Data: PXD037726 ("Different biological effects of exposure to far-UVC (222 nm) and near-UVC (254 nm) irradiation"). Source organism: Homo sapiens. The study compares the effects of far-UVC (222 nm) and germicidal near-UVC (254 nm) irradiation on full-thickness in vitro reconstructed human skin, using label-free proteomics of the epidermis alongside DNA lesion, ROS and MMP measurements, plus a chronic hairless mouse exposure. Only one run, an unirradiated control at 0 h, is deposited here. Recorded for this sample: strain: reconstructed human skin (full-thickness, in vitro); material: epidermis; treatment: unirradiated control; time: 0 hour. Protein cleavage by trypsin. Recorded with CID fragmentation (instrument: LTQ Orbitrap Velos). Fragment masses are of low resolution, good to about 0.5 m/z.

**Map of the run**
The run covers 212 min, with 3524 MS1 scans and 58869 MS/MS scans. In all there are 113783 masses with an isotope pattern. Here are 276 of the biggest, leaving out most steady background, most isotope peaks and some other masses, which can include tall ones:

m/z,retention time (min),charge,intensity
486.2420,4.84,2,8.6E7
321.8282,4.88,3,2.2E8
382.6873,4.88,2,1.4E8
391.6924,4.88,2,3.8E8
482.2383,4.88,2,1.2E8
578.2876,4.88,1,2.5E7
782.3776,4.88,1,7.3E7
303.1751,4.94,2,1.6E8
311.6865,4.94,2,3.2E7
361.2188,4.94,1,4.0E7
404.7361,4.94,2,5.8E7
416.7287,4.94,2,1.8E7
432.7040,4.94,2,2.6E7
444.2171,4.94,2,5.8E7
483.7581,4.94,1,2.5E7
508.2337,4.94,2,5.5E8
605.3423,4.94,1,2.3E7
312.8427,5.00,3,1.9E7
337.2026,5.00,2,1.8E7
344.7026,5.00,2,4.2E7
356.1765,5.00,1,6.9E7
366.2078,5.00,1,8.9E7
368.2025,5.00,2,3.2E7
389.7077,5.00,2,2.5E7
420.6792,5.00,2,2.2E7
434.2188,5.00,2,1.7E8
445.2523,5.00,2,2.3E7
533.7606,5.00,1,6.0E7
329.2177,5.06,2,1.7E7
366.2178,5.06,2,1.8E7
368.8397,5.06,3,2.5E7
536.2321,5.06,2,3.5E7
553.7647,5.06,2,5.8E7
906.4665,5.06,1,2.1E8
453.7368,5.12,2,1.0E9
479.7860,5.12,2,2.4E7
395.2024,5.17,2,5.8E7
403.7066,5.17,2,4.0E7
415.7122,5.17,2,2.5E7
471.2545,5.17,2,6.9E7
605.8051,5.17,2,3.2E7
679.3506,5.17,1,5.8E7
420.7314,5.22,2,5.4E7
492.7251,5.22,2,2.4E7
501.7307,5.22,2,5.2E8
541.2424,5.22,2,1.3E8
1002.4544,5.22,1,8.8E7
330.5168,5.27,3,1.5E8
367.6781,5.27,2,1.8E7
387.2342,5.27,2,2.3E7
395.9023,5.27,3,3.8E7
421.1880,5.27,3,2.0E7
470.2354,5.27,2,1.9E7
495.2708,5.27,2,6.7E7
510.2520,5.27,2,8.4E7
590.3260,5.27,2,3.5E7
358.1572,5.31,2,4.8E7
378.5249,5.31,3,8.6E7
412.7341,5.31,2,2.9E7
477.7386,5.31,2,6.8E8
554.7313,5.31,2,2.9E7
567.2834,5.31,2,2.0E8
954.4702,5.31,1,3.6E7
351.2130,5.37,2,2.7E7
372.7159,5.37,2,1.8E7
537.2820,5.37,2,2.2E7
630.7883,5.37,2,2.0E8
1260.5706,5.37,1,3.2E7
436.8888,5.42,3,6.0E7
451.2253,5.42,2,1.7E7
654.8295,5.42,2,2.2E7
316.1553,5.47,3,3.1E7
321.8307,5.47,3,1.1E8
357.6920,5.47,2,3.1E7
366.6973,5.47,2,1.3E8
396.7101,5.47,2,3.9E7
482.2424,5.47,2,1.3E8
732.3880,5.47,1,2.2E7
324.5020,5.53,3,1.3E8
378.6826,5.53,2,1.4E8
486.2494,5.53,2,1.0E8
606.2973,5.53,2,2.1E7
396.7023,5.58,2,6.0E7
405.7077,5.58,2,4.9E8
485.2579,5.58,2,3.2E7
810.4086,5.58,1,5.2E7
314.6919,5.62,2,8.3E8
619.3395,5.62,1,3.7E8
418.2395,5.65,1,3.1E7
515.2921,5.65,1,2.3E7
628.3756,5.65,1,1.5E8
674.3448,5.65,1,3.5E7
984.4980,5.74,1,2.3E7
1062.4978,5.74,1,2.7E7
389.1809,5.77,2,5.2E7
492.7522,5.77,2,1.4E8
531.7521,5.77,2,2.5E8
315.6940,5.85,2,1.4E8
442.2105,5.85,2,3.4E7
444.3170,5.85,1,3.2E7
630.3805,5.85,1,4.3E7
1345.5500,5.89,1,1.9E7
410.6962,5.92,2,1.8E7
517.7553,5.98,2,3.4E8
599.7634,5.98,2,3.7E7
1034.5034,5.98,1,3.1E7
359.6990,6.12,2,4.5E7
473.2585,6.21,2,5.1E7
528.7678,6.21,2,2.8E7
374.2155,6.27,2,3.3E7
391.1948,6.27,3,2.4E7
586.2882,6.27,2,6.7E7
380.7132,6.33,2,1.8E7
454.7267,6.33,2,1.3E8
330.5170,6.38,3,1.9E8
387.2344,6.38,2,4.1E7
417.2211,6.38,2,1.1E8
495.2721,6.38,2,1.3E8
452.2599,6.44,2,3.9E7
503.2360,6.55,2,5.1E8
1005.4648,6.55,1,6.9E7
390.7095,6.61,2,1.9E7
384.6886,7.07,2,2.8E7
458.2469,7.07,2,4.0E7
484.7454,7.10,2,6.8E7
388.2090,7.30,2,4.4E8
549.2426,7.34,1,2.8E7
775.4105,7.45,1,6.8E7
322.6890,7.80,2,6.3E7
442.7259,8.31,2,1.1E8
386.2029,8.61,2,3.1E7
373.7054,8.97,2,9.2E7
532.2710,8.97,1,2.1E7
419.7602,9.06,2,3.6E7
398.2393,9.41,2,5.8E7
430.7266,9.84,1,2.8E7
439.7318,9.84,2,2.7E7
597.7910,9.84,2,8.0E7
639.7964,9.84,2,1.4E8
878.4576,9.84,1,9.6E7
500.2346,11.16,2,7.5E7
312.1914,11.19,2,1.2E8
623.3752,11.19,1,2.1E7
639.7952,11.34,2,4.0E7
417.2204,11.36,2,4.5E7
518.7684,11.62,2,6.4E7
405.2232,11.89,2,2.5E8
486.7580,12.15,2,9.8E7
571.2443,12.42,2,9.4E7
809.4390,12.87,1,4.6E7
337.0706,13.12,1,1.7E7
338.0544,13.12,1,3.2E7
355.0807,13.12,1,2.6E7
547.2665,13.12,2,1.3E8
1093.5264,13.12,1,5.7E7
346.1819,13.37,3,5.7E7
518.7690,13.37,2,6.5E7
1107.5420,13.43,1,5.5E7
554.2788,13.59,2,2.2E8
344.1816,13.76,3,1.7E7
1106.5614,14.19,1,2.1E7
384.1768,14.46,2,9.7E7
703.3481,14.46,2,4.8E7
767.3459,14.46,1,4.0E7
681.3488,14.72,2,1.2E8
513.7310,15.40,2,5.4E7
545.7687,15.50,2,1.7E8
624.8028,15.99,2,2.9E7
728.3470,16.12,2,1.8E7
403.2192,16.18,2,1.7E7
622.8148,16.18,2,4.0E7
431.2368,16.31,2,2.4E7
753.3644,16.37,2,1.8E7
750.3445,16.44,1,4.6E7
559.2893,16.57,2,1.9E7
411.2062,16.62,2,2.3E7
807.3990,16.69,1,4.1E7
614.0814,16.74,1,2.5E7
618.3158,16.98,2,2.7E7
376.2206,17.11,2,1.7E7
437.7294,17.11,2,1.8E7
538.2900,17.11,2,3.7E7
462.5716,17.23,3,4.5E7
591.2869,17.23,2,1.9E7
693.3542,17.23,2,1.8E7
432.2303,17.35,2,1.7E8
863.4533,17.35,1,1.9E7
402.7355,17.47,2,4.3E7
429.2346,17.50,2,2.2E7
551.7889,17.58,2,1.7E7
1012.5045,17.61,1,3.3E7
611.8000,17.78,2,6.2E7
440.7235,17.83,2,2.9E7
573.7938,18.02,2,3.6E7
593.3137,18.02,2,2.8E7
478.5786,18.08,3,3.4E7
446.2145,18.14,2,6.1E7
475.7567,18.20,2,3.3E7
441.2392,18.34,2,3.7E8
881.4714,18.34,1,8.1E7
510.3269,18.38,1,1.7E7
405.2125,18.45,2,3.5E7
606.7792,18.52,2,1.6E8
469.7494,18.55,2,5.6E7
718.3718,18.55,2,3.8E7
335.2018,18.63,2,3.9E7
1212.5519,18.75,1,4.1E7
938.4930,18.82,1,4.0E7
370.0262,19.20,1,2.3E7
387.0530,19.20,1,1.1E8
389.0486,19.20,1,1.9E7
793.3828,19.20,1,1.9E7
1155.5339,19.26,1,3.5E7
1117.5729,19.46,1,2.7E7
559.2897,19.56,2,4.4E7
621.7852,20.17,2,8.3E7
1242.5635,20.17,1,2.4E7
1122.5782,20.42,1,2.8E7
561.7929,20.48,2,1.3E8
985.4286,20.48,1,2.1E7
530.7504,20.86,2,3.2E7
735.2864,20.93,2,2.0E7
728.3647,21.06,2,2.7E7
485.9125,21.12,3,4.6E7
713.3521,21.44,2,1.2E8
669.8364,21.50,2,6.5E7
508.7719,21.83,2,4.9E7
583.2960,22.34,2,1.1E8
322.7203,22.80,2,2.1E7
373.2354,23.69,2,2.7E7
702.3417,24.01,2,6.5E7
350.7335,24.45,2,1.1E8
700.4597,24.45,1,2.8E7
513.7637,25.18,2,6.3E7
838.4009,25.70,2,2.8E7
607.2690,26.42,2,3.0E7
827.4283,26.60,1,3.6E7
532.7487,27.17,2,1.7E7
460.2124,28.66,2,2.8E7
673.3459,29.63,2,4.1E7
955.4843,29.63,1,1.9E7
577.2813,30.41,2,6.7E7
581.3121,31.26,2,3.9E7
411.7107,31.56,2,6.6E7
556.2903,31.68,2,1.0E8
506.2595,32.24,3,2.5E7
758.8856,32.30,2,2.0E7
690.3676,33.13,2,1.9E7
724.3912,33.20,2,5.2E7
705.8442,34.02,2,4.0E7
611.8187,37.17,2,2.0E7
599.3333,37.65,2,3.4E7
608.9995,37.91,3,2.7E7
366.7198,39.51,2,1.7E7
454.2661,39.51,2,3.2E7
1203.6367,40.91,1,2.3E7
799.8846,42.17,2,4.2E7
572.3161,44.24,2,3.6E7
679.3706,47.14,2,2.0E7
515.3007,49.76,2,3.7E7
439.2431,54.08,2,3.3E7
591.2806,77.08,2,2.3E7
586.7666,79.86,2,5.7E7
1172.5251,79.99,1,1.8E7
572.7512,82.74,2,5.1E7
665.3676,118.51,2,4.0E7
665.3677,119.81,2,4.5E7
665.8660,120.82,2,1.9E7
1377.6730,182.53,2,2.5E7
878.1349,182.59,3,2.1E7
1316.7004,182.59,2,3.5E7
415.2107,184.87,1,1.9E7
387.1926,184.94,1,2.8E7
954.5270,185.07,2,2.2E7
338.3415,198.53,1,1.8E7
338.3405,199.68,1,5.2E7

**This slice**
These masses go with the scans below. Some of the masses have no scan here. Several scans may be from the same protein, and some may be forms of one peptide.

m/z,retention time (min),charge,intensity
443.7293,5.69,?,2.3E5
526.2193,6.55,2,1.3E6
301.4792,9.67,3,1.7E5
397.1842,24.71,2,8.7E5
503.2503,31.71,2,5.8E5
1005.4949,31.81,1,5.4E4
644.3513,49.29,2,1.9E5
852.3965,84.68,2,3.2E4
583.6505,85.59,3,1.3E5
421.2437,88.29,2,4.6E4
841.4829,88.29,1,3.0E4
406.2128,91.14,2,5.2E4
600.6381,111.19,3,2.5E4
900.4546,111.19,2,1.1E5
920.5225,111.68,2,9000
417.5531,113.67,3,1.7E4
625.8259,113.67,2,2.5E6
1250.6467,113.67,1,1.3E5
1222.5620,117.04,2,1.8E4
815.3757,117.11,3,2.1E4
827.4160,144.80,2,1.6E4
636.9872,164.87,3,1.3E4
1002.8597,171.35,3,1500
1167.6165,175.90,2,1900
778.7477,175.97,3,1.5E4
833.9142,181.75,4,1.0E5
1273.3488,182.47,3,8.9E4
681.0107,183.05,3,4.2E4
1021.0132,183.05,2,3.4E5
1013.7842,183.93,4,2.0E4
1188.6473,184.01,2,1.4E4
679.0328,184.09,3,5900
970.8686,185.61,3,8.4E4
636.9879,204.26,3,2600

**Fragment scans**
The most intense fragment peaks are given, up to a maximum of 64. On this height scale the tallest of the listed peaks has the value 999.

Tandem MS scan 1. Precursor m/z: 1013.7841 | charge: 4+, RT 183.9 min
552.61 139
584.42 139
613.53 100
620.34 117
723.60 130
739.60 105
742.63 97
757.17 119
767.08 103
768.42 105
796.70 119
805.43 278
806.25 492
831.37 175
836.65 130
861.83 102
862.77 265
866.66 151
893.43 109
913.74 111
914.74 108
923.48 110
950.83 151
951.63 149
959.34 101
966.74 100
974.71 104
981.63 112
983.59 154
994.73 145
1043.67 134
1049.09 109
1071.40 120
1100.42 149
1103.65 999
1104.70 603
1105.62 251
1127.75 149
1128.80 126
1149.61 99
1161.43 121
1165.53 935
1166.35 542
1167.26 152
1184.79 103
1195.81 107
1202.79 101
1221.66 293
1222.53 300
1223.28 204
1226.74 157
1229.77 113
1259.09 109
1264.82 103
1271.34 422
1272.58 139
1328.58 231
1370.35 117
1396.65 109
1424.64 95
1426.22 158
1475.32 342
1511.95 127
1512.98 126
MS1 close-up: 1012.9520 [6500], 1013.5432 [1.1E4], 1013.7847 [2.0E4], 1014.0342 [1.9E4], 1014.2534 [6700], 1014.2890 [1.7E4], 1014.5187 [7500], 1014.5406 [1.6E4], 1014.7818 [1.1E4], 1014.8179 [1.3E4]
Explained peaks:
* 836.65 = y7
* 1103.65 = y10 +PGI
* 1202.79 = y11 +V
* 1511.95 = y14 +PVL
* 1165.53 = y22^2
* 1222.53 = y23^2 +L
* 1396.65 = b11
* 1271.34 = b22^2
* 1475.32 = b26^2
* 1104.70 = y10+i
* 1512.98 = y14+i
Suggested sequence: QC[Carbamidomethyl]C[Carbamidomethyl]FNMLTELVNVLPGALTQ[Deamidated]HIPVLVPGIIFSLNDK, 0.40 or QC[Carbamidomethyl]C[Carbamidomethyl]FNMLTELVN[Deamidated]VLPGALTQHIPVLVPGIIFSLNDK, 0.20 or QC[Carbamidomethyl]C[Carbamidomethyl]FNMLTELVNVLPGALTQHIPVLVPGIIFSLNDK picked at isotope +1, 0.10 or Q[Deamidated]C[Carbamidomethyl]C[Carbamidomethyl]FNMLTELVNVLPGALTQHIPVLVPGIIFSLNDK, 0.05

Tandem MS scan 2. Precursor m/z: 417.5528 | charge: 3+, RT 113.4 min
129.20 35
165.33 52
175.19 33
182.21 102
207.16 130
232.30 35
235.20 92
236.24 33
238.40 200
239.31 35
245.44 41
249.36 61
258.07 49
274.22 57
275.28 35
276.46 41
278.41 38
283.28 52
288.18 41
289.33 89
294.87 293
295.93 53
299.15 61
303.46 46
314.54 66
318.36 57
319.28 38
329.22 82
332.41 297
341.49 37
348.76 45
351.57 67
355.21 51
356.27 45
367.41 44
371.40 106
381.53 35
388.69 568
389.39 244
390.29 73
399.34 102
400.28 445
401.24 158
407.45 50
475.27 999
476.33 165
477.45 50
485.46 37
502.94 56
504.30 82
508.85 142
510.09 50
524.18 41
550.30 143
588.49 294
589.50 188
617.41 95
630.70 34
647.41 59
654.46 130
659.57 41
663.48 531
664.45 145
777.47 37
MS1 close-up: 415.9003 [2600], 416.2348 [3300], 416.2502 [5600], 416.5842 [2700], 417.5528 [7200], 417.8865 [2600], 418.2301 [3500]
Explained peaks:
* 289.33 = y3 +AAK
* 475.27 = y5 +GE
* 238.40 = y5^2
* 588.49 = y6 +I
* 294.87 = y6^2
* 235.20 = b2 +SF
* 550.30 = b4 +WE
* 663.48 = b5 +L
* 332.41 = b5^2
* 388.69 = b6^2 +I
* 129.20 = y1-H2O
* 400.28 = y4-H2O
* 207.16 = a2
* 401.24 = y4-H2O+i
* 476.33 = y5+i
* 664.45 = b5+i
Suggested sequence: SFWELIGEAAK, 0.95

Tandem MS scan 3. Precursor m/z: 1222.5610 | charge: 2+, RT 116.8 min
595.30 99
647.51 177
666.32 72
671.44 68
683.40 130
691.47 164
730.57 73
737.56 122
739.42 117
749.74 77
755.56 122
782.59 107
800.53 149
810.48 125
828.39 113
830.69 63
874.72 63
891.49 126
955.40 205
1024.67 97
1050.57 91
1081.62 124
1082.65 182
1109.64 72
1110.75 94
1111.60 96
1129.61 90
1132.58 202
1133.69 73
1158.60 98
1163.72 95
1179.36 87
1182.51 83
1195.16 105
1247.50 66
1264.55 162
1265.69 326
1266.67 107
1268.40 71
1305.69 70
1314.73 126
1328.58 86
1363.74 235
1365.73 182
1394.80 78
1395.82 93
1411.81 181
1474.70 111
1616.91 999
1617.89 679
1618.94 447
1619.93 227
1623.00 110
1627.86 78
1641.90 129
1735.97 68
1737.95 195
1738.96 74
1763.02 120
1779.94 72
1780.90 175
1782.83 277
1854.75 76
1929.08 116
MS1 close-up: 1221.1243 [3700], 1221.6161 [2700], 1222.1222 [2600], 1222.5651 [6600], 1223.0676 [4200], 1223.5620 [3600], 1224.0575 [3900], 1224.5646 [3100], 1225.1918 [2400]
Explained peaks:
* 691.47 = y6
* 1163.72 = y10
* 1264.55 = y11 +T
* 1363.74 = y12 +V
* 1616.91 = y15 +PGV
* 1779.94 = y16 +Y
* 828.39 = b6
* 1081.62 = b9 +PGV
* 1395.82 = b12 +VTN
* 1247.50 = y11-NH3
* 1763.02 = y16-NH3
* 647.51 = b5-H2O
* 810.48 = b6-H2O
* 1735.97 = b15-H2O
* 800.53 = a6
* 1617.89 = y15+i
Suggested sequence: EC[Carbamidomethyl]EVFYPGVVTNNMIC[Carbamidomethyl]AGLDR, 0.90

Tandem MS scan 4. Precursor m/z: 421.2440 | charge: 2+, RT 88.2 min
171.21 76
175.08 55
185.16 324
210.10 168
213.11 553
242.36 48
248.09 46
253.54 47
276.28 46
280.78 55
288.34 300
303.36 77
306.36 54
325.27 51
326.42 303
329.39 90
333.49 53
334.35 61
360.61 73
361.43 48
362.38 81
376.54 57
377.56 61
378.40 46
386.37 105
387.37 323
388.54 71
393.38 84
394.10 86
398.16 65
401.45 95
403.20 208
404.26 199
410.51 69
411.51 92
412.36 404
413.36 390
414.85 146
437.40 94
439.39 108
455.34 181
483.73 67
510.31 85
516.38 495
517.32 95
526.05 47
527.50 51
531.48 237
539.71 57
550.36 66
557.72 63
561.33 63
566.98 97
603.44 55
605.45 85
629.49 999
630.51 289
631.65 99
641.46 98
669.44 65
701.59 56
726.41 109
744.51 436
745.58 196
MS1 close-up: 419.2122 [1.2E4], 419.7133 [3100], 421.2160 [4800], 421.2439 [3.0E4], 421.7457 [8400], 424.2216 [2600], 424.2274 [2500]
Explained peaks:
* 175.08 = y1 +R
* 288.34 = y2 +L
* 401.45 = y3 +L
* 516.38 = y4 +D
* 629.49 = y5 +I
* 726.41 = y6 +P
* 213.11 = b2 +DP
* 326.42 = b3 +I
* 185.16 = a2
* 412.36 = p-H2O^2
* 517.32 = y4+i
* 630.51 = y5+i
Suggested sequence: DPIDLLR, 0.95

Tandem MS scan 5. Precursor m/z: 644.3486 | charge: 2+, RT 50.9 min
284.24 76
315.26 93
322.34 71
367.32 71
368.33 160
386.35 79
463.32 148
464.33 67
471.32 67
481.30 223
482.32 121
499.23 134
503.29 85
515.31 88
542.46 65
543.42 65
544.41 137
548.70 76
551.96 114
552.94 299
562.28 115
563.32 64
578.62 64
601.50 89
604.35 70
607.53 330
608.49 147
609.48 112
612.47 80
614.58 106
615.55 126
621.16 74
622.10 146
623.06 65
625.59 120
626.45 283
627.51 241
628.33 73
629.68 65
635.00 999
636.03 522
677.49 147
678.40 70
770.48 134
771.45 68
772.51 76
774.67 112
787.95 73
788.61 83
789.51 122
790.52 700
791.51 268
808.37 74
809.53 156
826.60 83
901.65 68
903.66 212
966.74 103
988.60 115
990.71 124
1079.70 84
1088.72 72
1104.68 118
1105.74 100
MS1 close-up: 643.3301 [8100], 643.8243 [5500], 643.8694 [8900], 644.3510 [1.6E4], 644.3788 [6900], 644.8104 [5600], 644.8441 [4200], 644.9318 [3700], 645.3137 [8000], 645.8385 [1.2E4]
Explained peaks: no assignments
Suggested sequence: none found

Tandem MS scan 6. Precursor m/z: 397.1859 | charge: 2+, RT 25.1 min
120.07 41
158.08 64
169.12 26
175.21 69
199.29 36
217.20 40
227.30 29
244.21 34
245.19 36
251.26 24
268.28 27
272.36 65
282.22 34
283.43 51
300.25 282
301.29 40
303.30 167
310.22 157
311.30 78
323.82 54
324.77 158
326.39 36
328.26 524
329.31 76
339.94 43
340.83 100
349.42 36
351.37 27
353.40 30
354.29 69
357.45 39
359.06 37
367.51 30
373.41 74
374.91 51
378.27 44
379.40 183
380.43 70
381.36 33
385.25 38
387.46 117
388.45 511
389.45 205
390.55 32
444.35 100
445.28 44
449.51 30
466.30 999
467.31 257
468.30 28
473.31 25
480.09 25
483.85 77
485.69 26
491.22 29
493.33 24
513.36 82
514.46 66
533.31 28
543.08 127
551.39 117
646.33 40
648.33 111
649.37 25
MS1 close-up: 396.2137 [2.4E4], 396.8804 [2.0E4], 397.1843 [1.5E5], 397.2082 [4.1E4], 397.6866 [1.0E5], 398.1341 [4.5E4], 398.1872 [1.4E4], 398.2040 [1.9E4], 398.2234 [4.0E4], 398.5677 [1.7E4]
Explained peaks: no assignments
Suggested sequence: unknown

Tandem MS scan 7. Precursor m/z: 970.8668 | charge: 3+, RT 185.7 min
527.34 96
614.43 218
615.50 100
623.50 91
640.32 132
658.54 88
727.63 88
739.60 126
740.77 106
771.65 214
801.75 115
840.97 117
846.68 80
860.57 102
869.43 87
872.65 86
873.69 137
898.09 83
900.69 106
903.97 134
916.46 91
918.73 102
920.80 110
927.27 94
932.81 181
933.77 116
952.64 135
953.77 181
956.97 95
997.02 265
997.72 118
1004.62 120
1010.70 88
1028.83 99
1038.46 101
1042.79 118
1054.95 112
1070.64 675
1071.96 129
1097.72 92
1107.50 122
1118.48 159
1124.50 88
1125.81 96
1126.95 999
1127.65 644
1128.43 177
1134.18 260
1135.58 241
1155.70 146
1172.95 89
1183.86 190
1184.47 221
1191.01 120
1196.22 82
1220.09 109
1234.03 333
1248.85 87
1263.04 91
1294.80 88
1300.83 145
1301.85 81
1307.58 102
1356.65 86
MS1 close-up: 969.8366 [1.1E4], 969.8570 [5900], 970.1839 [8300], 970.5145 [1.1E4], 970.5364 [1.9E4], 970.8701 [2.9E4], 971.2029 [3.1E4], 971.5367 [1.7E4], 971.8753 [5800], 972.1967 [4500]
Explained peaks:
* 916.46 = y8
* 1124.50 = y10 +AH
* 1294.80 = y12 +GI
* 903.97 = y18^2
* 932.81 = y19^2 +G
* 997.02 = y20^2 +Q[Deamidated]
* 1070.64 = y21^2 +F
* 1126.95 = y22^2 +L
* 1183.86 = y23^2 +I
* 1234.03 = y24^2 +T
* 640.32 = b6-H2O
* 527.34 = b5-H2O or y9^2
Suggested sequence: LSDQTILFQ[Deamidated]GAGEAALGIAHLIVMALEK, 0.75

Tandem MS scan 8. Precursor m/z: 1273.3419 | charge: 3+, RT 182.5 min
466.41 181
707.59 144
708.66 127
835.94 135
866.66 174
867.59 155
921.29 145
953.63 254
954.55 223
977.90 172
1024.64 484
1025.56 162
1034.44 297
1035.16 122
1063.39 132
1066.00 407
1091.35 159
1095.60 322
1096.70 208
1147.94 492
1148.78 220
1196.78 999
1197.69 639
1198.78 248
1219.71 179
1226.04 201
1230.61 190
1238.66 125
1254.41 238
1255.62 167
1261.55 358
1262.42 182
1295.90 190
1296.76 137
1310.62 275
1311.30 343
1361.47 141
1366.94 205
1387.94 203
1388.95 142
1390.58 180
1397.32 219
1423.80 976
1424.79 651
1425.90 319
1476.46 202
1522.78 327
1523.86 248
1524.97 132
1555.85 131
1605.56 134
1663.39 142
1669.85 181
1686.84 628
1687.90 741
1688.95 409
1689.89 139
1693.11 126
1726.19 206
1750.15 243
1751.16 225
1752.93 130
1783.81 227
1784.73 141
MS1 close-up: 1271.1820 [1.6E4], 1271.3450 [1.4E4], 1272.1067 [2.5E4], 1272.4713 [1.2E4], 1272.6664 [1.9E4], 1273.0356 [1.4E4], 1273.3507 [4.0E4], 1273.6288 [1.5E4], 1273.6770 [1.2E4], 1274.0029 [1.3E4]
Explained peaks:
* 466.41 = y4
* 866.66 = y8
* 953.63 = y9 +S
* 1024.64 = y10 +A
* 1095.60 = y11 +A
* 1196.78 = y12 +T
* 1295.90 = y13 +V
* 1366.94 = y14 +A
* 1423.80 = y15 +G
* 1522.78 = y16 +V
* 1693.11 = y18 +GI
* 1750.15 = y19 +G
* 1066.00 = y23^2
* 1390.58 = y29^2
* 1663.39 = y34^2
* 1687.90 = b15
* 1034.44 = b19^2
* 1063.39 = b20^2 +G
* 1147.94 = b22^2 +GI
* 1226.04 = b24^2 +VG
* 1261.55 = b25^2 +A
* 1311.30 = b26^2 +V
* 1397.32 = b28^2 +TA
* 1476.46 = b30^2 +AS
* 1726.19 = b35^2
* 1669.85 = b15-H2O
* 1025.56 = y10+i
* 1096.70 = y11+i
* 1296.76 = y13+i
* 1424.79 = y15+i
* 1523.86 = y16+i
* 1688.95 = b15+i
* 1751.16 = y19+i
Suggested sequence: LHIQDTC[Carbamidomethyl]GINN[Deamidated]LHGIPGIIGGIVGAVTAASASLEVYGK picked at isotope +1, 0.50 or LHIQDTC[Carbamidomethyl]GIN[Deamidated]NLHGIPGIIGGIVGAVTAASASLEVYGK picked at isotope +1, 0.40

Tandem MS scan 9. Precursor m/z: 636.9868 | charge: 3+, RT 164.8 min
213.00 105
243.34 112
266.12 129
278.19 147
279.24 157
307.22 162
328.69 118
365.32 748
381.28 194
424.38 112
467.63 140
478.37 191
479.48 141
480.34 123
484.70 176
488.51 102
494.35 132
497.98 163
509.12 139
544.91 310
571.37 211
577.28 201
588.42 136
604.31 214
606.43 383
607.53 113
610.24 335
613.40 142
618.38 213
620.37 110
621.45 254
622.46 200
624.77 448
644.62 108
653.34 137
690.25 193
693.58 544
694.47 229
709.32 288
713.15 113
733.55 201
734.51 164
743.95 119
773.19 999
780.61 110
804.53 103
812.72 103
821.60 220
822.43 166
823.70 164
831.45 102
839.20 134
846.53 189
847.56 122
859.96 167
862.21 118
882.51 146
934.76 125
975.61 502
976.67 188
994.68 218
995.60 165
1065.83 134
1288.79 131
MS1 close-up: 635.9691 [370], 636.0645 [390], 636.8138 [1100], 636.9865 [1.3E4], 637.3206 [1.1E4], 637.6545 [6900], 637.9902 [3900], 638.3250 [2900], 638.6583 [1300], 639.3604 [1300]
Explained peaks:
* 278.19 = y2 +MK
* 365.32 = y3 +S
* 478.37 = y4 +L
* 606.43 = y5 +Q
* 693.58 = y6 +S
* 821.60 = y7 +Q
* 934.76 = y8 +L
* 653.34 = y11^2 +EIE
* 604.31 = b5
* 733.55 = b6 +E
* 846.53 = b7 +I
* 975.61 = b8 +E
* 488.51 = b8^2
* 544.91 = b9^2 +L
* 773.19 = b13^2
* 588.42 = y5-H2O
* 804.53 = y7-NH3
* 1288.79 = y11-NH3
* 607.53 = y5+i
* 694.47 = y6+i
* 847.56 = b7+i
* 976.67 = b8+i
Suggested sequence: TM[Oxidation]QNLEIELQSQLSMK, 0.90

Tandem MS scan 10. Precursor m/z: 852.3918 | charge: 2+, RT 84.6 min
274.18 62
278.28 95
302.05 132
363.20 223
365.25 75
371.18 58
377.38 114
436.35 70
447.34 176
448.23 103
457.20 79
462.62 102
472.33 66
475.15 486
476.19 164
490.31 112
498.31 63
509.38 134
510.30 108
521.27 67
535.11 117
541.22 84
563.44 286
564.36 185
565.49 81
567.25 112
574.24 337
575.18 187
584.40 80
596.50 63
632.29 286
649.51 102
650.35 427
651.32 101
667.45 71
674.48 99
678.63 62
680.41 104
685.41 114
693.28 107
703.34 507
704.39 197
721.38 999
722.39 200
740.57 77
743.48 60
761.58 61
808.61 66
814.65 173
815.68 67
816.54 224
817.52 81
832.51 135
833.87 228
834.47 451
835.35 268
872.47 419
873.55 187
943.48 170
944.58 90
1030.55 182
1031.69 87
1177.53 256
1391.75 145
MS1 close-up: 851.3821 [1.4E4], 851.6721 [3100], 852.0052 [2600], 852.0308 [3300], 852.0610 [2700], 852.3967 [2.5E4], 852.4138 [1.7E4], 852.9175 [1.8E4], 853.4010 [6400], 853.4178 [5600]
Explained peaks:
* 274.18 = y2 +VR
* 475.15 = y4 +SN
* 574.24 = y5 +V
* 721.38 = y6 +F
* 835.35 = y7 +N
* 371.18 = y3-NH3
* 457.20 = y4-H2O
* 703.34 = y6-H2O
* 476.19 = y4+i
* 704.39 = y6-H2O+i
* 722.39 = y6+i
Suggested sequence: C[Carbamidomethyl]DSETLYNFVSNVR, 0.90

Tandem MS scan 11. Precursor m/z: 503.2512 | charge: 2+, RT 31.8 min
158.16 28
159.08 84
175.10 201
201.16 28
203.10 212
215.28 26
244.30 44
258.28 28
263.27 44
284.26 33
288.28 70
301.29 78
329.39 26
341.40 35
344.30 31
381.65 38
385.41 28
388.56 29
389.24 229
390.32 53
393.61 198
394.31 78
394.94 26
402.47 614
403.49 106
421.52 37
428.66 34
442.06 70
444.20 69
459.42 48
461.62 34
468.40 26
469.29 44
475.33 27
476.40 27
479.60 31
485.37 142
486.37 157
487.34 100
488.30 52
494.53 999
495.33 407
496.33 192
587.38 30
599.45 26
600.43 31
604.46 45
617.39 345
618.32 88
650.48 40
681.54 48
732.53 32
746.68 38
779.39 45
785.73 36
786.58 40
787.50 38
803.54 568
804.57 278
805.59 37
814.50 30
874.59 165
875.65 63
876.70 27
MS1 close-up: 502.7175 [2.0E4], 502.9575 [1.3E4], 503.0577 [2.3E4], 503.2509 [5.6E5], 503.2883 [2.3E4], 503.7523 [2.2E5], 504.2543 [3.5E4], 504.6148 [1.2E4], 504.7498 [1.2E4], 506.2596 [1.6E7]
Explained peaks:
* 288.28 = y2 +LR
* 617.39 = y5 +NTN
* 803.54 = y6 +W
* 874.59 = y7 +A
* 203.10 = b2 +MA
* 389.24 = b3 +W
* 604.46 = b5 +NT
* 158.16 = y1-NH3
* 599.45 = y5-H2O
* 600.43 = y5-NH3
* 587.38 = b5-NH3
* 814.50 = b7-NH3
* 175.10 = y1 or a2
* 402.47 = y3 or y6^2
* 485.37 = y4-H2O or b4-H2O
* 486.37 = y4-NH3 or b4-NH3
* 494.53 = p-H2O^2
* 159.08 = imm(W)
* 390.32 = b3+i
* 618.32 = y5+i
* 804.57 = y6+i
* 875.65 = y7+i
Suggested sequence: MAWNTNLR, 0.99

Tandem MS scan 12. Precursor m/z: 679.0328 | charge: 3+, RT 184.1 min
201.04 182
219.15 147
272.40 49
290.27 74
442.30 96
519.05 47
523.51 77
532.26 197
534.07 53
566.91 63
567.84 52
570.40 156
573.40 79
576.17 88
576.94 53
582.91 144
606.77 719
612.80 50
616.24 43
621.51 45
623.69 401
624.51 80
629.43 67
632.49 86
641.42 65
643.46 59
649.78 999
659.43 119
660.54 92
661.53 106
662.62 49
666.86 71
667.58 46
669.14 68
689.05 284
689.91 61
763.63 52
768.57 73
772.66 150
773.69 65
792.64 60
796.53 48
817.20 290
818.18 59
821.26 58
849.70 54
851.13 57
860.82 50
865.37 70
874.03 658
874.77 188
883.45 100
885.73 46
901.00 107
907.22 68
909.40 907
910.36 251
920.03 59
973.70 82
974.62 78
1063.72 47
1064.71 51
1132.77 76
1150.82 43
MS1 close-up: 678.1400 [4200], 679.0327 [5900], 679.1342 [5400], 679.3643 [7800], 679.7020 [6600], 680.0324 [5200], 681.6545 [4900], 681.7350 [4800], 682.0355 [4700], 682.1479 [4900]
Explained peaks:
* 219.15 = y2 +EA
* 290.27 = y3 +A
* 659.43 = y6 +QQL
* 772.66 = y7 +L
* 885.73 = y8 +L
* 629.43 = b6
* 792.64 = b7 +Y
* 1063.72 = b10 +GTL
* 532.26 = b10^2
* 1150.82 = b11 +S
* 576.17 = b11^2
* 632.49 = b12^2 +L
* 689.05 = b13^2 +L
* 817.20 = b15^2 +QQ
* 909.40 = b17^2 +LA
* 973.70 = b18^2 +E
* 201.04 = y2-H2O
* 641.42 = y6-H2O
* 623.69 = b12-H2O^2
* 773.69 = y7+i
Suggested sequence: M[Oxidation]PLSALYGTLSLLQQLAEA, 0.90

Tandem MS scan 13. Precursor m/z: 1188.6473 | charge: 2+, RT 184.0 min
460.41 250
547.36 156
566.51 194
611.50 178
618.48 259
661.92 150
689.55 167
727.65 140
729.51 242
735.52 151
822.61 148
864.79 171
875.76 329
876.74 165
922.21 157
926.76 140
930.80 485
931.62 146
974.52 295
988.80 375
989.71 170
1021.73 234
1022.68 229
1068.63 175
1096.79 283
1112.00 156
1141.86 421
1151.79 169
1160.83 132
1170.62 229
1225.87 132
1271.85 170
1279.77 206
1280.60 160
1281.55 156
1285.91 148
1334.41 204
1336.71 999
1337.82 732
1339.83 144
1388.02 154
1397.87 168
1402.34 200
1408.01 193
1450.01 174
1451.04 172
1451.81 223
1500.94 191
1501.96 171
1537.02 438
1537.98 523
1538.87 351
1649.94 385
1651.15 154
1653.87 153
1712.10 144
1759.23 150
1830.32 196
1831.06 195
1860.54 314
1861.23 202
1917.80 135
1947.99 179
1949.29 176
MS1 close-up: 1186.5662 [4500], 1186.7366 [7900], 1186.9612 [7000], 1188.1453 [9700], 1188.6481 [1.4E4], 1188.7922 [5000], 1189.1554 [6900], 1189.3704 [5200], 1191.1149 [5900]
Explained peaks:
* 460.41 = y4
* 547.36 = y5 +S
* 618.48 = y6 +A
* 689.55 = y7 +A
* 875.76 = y8 +W
* 988.80 = y9 +L
* 1151.79 = y10 +Y
* 1337.82 = y12 +GQ[Deamidated]
* 1537.98 = y14 +SL
* 1861.23 = y17 +PLL
* 926.76 = b9
* 1096.79 = b11 +LG
* 1225.87 = b12 +Q[Deamidated]
* 1759.23 = b16
* 922.21 = y17-H2O^2
* 1021.73 = b10-H2O
* 876.74 = y8+i
* 989.71 = y9+i
* 1538.87 = y14+i
Suggested sequence: SDLLSPLLSLGQ[Deamidated]YLWAASLAEK, 0.75 or SDLLSPLLSLGQYLWAASLAEK picked at isotope +1, 0.15
Either deamidation, or the instrument picked a heavier isotope.

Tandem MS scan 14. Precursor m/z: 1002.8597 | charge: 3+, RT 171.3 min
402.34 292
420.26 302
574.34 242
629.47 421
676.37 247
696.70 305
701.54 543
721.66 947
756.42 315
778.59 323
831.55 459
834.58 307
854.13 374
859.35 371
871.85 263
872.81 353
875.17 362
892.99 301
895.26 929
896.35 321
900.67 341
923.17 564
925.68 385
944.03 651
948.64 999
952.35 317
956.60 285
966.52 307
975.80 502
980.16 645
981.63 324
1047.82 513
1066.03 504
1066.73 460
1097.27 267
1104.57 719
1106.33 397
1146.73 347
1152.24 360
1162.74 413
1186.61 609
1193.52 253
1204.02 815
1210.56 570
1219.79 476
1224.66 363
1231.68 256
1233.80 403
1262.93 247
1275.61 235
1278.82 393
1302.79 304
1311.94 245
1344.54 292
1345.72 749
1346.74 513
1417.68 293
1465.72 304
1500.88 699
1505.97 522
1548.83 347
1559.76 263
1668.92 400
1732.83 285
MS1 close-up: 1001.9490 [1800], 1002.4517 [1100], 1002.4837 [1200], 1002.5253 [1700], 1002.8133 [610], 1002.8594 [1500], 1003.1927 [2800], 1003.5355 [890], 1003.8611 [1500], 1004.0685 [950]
Explained peaks:
* 402.34 = y3 +LNR
* 721.66 = y6 +YGV
* 834.58 = y7 +I
* 948.64 = y9 +GG
* 1047.82 = y10 +V
* 1146.73 = y11 +V
* 1500.88 = y14 +PEQ
* 895.26 = y16^2 +QC[Carbamidomethyl]
* 1066.03 = y19^2 +VEI
* 1204.02 = y21^2 +YL
* 975.80 = b8
* 1104.57 = b9 +E
* 1345.72 = b11 +IQ
* 1505.97 = b12 +C[Carbamidomethyl]
* 980.16 = b16^2
* 1224.66 = b21^2
* 1302.79 = b23^2 +GV
* 1346.74 = b11+i
Suggested sequence: LM[Oxidation]EPIYLVEIQC[Carbamidomethyl]PEQVVGGIYGVLNR picked at isotope +1, 0.80

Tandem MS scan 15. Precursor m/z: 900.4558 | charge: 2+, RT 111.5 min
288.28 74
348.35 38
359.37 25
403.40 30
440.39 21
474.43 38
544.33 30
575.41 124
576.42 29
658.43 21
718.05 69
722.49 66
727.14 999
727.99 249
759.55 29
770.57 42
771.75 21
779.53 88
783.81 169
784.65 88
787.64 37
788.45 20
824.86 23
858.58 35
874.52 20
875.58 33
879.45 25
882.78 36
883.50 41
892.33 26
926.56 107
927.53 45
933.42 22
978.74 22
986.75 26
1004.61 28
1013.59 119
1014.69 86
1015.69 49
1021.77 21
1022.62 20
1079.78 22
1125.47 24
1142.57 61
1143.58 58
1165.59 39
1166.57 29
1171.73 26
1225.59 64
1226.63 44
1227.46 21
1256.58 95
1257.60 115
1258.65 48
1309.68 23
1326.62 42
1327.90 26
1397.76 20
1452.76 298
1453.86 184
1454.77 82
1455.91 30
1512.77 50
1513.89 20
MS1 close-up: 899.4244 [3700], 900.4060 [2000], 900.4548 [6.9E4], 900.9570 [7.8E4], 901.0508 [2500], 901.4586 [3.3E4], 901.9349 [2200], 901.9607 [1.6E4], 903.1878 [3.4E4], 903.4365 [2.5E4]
Explained peaks:
* 288.28 = y2 +LR
* 403.40 = y3 +D
* 474.43 = y4 +A
* 575.41 = y5 +T
* 722.49 = y6 +F
* 779.53 = y7 +G
* 926.56 = y8 +F
* 1013.59 = y9 +S
* 1142.57 = y10 +E
* 1256.58 = y11 +N
* 1452.76 = y13 +PV
* 727.14 = y13^2
* 783.81 = y14^2 +L
* 348.35 = b3 +AYL
* 544.33 = b5 +PV
* 658.43 = b6 +N
* 874.52 = b8 +ES
* 1225.59 = b11 +FGF
* 1326.62 = b12 +T
* 1397.76 = b13 +A
* 1512.77 = b14 +D
* 770.57 = b7-NH3
* 1004.61 = b9-NH3
* 1309.68 = b12-NH3
* 759.55 = a7
* 576.42 = y5+i
* 771.75 = b7-NH3+i
* 927.53 = y8+i
* 1014.69 = y9+i
* 1226.63 = b11+i
* 1453.86 = y13+i
* 1513.89 = b14+i
Suggested sequence: AYLPVNESFGFTADLR, 0.99

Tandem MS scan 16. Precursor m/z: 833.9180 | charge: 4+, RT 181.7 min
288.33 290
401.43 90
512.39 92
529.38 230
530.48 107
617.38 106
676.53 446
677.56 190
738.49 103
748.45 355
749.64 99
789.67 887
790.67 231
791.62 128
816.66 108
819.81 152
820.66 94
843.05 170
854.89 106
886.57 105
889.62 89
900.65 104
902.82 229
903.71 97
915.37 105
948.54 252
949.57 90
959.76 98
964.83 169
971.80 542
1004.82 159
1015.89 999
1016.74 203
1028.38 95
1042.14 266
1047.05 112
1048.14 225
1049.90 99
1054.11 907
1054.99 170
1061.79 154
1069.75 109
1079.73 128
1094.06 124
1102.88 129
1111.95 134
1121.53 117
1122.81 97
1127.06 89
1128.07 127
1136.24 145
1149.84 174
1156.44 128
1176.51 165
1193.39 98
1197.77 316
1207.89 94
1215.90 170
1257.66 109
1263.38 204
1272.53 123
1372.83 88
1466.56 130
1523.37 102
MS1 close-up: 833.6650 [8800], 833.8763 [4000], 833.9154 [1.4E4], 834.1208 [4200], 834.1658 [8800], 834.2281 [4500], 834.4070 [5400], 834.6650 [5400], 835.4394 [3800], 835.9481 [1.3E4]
Explained peaks:
* 288.33 = y2 +LR
* 401.43 = y3 +L
* 529.38 = y4 +Q
* 676.53 = y5 +M[Oxidation]
* 789.67 = y6 +I
* 902.82 = y7 +L
* 971.80 = y16^2
* 1028.38 = y17^2 +L
* 1136.24 = y19^2 +DT
* 1054.11 = y27^3
* 748.45 = b7
* 948.54 = b9 +AE
* 1061.79 = b10 +L
* 1176.51 = b11 +D
* 1121.53 = b20^2
* 1215.90 = b22^2 +ST
* 1272.53 = b23^2 +L
* 1466.56 = b26^2 +IM[Oxidation]Q
* 512.39 = y4-NH3
* 617.38 = b6-H2O
* 1372.83 = b13-H2O
* 1263.38 = b23-H2O^2
* 530.48 = y4+i
* 677.56 = y5+i
* 749.64 = b7+i
* 790.67 = y6+i
* 903.71 = y7+i
* 949.57 = b9+i
Suggested sequence: TAFDEAIAELDTLNEDSYKDSTLIM[Oxidation]QLLR picked at isotope +1, 0.25 or TAFDEAIAELDTLNEDSYKDSTLIM[Oxidation]Q[Deamidated]LLR, 0.25 or TAFDEAIAELDTLN[Deamidated]EDSYKDSTLIM[Oxidation]QLLR, 0.15

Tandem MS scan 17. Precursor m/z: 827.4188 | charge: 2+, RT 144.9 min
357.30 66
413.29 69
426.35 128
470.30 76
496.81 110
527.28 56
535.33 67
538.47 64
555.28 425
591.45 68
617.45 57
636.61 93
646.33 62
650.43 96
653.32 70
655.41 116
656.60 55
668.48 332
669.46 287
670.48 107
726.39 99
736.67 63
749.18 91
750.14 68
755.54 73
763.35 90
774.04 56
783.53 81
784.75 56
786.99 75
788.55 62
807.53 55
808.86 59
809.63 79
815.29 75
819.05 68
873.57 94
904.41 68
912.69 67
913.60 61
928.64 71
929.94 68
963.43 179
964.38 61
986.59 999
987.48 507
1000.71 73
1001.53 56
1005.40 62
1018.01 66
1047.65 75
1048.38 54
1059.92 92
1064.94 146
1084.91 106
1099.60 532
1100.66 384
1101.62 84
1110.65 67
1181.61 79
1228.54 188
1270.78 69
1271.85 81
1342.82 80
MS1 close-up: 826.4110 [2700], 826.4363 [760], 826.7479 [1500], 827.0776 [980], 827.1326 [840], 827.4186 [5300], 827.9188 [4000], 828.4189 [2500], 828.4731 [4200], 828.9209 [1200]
Explained peaks:
* 655.41 = y6
* 726.39 = y7 +A
* 986.59 = y9 +PY
* 1099.60 = y10 +L
* 1228.54 = y11 +E
* 426.35 = b4
* 555.28 = b5 +E
* 668.48 = b6 +L
* 928.64 = b8 +PY
* 1270.78 = b12
* 538.47 = b5-NH3
* 650.43 = b6-H2O
* 656.60 = y6+i
* 987.48 = y9+i
* 1100.66 = y10+i
Suggested sequence: AQILELPYAGDVSMF, 0.60

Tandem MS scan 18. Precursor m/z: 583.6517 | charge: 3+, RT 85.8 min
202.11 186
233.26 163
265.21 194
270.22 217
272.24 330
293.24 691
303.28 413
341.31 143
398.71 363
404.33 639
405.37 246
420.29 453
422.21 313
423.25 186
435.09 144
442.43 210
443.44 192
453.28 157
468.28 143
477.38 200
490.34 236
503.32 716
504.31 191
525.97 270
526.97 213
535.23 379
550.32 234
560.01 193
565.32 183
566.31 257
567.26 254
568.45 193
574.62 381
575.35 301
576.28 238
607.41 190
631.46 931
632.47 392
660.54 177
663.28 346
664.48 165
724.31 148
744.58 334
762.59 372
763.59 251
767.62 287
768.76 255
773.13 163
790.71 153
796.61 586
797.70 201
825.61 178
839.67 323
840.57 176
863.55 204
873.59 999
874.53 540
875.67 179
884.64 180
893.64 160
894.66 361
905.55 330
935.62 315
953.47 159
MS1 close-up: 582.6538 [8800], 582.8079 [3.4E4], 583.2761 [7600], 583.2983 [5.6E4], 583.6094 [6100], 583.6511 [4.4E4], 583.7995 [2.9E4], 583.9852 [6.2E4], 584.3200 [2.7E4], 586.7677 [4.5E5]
Explained peaks:
* 272.24 = y4^2
* 839.67 = y15^2
* 422.21 = b9^2
* 490.34 = b10^2 +H
* 525.97 = b11^2 or b15^3
Suggested sequence: ALMLAGADVHARDPRR, 0.60

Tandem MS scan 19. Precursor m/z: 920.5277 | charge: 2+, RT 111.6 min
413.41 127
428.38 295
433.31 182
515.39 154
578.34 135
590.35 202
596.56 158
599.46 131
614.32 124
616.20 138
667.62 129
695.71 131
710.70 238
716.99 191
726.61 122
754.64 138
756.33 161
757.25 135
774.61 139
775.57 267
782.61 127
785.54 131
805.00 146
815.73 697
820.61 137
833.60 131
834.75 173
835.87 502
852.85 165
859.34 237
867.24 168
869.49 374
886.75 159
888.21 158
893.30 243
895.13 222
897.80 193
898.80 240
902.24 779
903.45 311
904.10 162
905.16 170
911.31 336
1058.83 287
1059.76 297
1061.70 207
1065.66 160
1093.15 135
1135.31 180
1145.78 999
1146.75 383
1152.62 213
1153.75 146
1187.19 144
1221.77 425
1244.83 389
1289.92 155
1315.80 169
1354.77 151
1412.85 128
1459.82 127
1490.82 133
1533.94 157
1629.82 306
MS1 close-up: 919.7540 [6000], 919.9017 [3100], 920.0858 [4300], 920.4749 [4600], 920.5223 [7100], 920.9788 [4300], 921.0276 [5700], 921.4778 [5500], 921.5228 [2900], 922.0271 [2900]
Explained peaks:
* 428.38 = y4
* 515.39 = y5 +S
* 775.57 = y7 +LF
* 1058.83 = y10 +SPV
* 1145.78 = y11 +S
* 1244.83 = y12 +V
* 1315.80 = y13 +A
* 1459.82 = y15 +GS
* 835.87 = y17^2 +PL
* 596.56 = b7
* 782.61 = b9 +VS
* 869.49 = b10 +S
* 1065.66 = b12 +PV
* 1412.85 = b15 +LFS
* 578.34 = b7-H2O
* 667.62 = a8
* 911.31 = p-H2O^2
* 1146.75 = y11+i
Suggested sequence: GLPLGSAVSSPVLFSPVGR, 0.99

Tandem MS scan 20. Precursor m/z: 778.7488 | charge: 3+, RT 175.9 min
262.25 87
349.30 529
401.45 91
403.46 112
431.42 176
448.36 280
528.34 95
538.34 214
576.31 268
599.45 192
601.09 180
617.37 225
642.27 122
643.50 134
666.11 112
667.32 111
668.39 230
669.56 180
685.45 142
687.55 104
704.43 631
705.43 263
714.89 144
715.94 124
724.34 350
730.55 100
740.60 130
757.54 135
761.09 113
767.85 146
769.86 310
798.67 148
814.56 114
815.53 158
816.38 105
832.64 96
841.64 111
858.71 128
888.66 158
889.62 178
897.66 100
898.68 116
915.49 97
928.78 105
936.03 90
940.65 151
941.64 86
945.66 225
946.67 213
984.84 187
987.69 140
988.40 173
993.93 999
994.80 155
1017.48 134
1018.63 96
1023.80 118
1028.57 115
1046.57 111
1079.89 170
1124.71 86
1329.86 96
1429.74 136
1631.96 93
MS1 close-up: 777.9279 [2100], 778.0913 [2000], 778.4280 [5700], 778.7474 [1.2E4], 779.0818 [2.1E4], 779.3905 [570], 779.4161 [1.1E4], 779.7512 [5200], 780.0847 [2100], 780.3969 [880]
Explained peaks:
* 262.25 = y2 +DK
* 349.30 = y3 +S
* 448.36 = y4 +V
* 576.31 = y5 +Q
* 704.43 = y6 +Q
* 888.66 = y8 +IA
* 987.69 = y9 +V
* 685.45 = b6
* 832.64 = b7 +F
* 945.66 = b8 +L
* 1046.57 = b9 +T
* 724.34 = b13^2
* 993.93 = b18^2
* 757.54 = y7-H2O
* 1631.96 = y15-H2O
* 668.39 = b6-NH3
* 814.56 = b7-H2O
* 815.53 = b7-NH3
* 601.09 = b11-H2O^2
* 984.84 = b18-H2O^2
* 705.43 = y6+i
* 816.38 = b7-NH3+i
Suggested sequence: QITDNIFLTTAEVIAQQVSDK, 0.99

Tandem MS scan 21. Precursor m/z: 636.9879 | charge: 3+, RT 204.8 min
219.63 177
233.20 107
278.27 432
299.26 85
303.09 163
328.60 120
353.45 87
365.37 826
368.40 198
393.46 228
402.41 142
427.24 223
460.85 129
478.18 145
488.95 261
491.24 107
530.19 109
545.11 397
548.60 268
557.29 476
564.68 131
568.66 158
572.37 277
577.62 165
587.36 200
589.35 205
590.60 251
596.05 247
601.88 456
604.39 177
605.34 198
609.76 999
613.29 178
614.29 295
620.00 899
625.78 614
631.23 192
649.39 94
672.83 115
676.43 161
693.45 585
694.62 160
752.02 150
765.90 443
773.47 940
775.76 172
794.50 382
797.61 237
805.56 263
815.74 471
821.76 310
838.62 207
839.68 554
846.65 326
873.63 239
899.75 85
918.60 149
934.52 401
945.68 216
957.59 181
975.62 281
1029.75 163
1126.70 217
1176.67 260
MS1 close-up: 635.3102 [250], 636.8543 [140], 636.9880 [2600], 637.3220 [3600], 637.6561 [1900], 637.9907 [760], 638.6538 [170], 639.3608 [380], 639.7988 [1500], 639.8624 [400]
Same precursor as scan 9, but 40 min later. Recurring here: that scan's b7, b8, b9^2, y2, y3, y6, y7 and y8.
Explained peaks:
* 278.27 = y2 +MK
* 365.37 = y3 +S
* 693.45 = y6 +SQL
* 821.76 = y7 +Q
* 934.52 = y8 +L
* 1176.67 = y10 +IE
* 491.24 = b4
* 604.39 = b5 +L
* 846.65 = b7 +EI
* 975.62 = b8 +E
* 545.11 = b9^2 +L
* 676.43 = y6-NH3
* 587.36 = b5-NH3
* 957.59 = b8-H2O
* 631.23 = p-H2O^3
* 694.62 = y6+i
Suggested sequence: TM[Oxidation]QNLEIELQSQLSMK, 0.90

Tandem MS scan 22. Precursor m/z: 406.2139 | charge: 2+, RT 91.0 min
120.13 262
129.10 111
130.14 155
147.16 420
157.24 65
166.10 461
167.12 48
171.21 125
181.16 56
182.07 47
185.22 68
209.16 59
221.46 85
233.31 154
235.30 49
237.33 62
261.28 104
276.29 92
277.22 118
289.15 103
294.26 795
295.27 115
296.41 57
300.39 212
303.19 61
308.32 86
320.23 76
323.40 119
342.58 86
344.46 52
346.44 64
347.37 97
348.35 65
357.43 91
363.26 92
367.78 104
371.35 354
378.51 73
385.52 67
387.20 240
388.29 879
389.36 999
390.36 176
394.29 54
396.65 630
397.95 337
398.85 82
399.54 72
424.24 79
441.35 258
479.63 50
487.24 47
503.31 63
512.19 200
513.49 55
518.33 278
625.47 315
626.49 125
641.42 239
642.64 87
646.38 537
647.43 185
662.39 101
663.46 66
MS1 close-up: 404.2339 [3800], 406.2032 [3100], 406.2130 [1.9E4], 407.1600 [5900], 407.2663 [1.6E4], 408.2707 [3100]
Explained peaks:
* 147.16 = y1 +K
* 294.26 = y2 +M[Oxidation]
* 441.35 = y3 +F
* 512.19 = y4 +A
* 300.39 = b3 +KGN
* 371.35 = b4 +A
* 518.33 = b5 +F
* 130.14 = y1-NH3
* 276.29 = y2-H2O
* 277.22 = y2-NH3
* 424.24 = y3-NH3
* 120.13 = imm(F)
Suggested sequence: KGNAFM[Oxidation]K, 0.99

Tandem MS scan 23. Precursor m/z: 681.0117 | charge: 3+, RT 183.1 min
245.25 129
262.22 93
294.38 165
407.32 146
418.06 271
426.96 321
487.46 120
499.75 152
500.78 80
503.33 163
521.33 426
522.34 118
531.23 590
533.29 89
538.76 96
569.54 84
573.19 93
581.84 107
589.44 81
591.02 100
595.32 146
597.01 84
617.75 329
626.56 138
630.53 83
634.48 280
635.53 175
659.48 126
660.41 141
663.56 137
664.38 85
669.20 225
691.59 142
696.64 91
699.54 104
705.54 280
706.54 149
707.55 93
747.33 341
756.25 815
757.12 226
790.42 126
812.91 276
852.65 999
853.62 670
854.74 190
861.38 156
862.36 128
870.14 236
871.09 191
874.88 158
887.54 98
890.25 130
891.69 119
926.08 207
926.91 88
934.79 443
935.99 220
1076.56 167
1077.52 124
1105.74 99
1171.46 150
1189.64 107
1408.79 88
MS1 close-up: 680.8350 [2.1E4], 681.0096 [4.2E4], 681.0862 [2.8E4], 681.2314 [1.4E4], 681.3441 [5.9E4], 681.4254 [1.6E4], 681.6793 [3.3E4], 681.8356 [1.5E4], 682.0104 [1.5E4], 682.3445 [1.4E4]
Explained peaks:
* 294.38 = y2 +FK
* 407.32 = y3 +L
* 521.33 = y4 +N
* 634.48 = y5 +L
* 705.54 = y6 +A
* 852.65 = y7 +F
* 426.96 = y7^2
* 591.02 = y10^2 +NTL
* 626.56 = y11^2 +A
* 756.25 = y13^2 +C[Carbamidomethyl]V
* 812.91 = y14^2 +L
* 870.14 = y15^2 +D
* 934.79 = y16^2 +E
* 531.23 = b4
* 790.42 = b6 +C[Carbamidomethyl]V
* 861.38 = b7 +A
* 1076.56 = b9 +NT
* 538.76 = b9^2
* 1189.64 = b10 +L
* 595.32 = b10^2
* 669.20 = b11^2 +F
* 874.88 = b15^2
* 503.33 = y4-H2O or a4
* 522.34 = y4+i
* 706.54 = y6+i
* 853.62 = y7+i
* 1077.52 = b9+i
Suggested sequence: [Acetyl]-MEDLC[Carbamidomethyl]VANTLFALNLFK, 0.99

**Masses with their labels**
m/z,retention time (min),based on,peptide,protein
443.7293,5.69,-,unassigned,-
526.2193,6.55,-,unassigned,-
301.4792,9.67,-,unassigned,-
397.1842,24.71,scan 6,unassigned,-
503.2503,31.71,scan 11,MAWNTNLR,RHCG
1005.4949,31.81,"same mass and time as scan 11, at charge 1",MAWNTNLR,RHCG
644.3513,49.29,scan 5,unassigned,-
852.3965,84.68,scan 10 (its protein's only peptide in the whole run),C[Carbamidomethyl]DSETLYNFVSNVR,IHO1 (rests on one peptide)
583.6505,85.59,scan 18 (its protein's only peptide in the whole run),ALMLAGADVHARDPRR (uncertain),"ANKRD33B, if the peptide is right (rests on one peptide)"
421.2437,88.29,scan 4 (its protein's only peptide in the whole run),DPIDLLR,FRMPD4 (rests on one peptide)
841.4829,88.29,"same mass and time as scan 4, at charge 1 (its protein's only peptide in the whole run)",DPIDLLR,FRMPD4 (rests on one peptide)
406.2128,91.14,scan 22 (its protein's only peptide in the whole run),KGNAFM[Oxidation]K,IFT172 (rests on one peptide)
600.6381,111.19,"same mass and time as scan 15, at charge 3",AYLPVNESFGFTADLR,EEF2
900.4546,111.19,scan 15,AYLPVNESFGFTADLR,EEF2
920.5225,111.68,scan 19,GLPLGSAVSSPVLFSPVGR,NUP133
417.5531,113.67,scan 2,SFWELIGEAAK,S100A14
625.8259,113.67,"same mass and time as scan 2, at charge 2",SFWELIGEAAK,S100A14
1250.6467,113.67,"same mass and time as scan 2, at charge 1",SFWELIGEAAK,S100A14
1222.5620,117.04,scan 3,EC[Carbamidomethyl]EVFYPGVVTNNMIC[Carbamidomethyl]AGLDR,KLK10
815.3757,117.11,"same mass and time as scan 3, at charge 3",EC[Carbamidomethyl]EVFYPGVVTNNMIC[Carbamidomethyl]AGLDR,KLK10
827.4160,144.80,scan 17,AQILELPYAGDVSMF (uncertain),"SERPINB2, if the peptide is right"
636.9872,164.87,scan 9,TM[Oxidation]QNLEIELQSQLSMK,KRT14 (or a close relative)
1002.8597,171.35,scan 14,LM[Oxidation]EPIYLVEIQC[Carbamidomethyl]PEQVVGGIYGVLNR picked at isotope +1 (uncertain),"EEF2, if the peptide is right"
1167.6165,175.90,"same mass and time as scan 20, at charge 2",QITDNIFLTTAEVIAQQVSDK,ME1
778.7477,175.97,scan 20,QITDNIFLTTAEVIAQQVSDK,ME1
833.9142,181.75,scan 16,TAFDEAIAELDTLNEDSYKDSTLIM[Oxidation]QLLR picked at isotope +1 (only a guess),"YWHAQ, if the peptide is right"
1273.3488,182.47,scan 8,LHIQDTC[Carbamidomethyl]GINN[Deamidated]LHGIPGIIGGIVGAVTAASASLEVYGK picked at isotope +1 (uncertain),RHCG
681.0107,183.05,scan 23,[Acetyl]-MEDLC[Carbamidomethyl]VANTLFALNLFK,SERPINB2
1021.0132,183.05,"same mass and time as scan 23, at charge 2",[Acetyl]-MEDLC[Carbamidomethyl]VANTLFALNLFK,SERPINB2
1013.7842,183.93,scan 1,QC[Carbamidomethyl]C[Carbamidomethyl]FNMLTELVNVLPGALTQ[Deamidated]HIPVLVPGIIFSLNDK (only a guess),"CAND1, if the peptide is right"
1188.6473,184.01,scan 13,SDLLSPLLSLGQ[Deamidated]YLWAASLAEK (uncertain),NUP133
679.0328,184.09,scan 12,M[Oxidation]PLSALYGTLSLLQQLAEA,GSDMC
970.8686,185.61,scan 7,LSDQTILFQ[Deamidated]GAGEAALGIAHLIVMALEK (uncertain),"ME1, if the peptide is right"
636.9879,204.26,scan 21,TM[Oxidation]QNLEIELQSQLSMK,KRT14 (or a close relative)

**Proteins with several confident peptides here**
- Scans 8 and 11: 2 peptides of Ammonium transporter Rh type C (RHCG, Q9UBD6). These scans cover residues 1-8 and 332-369 of its 479 residues.
- Scans 13 and 19: 2 peptides of Nuclear pore complex protein Nup133 (NUP133, Q8WUM0). These scans cover residues 36-54 and 844-865 of its 1156 residues.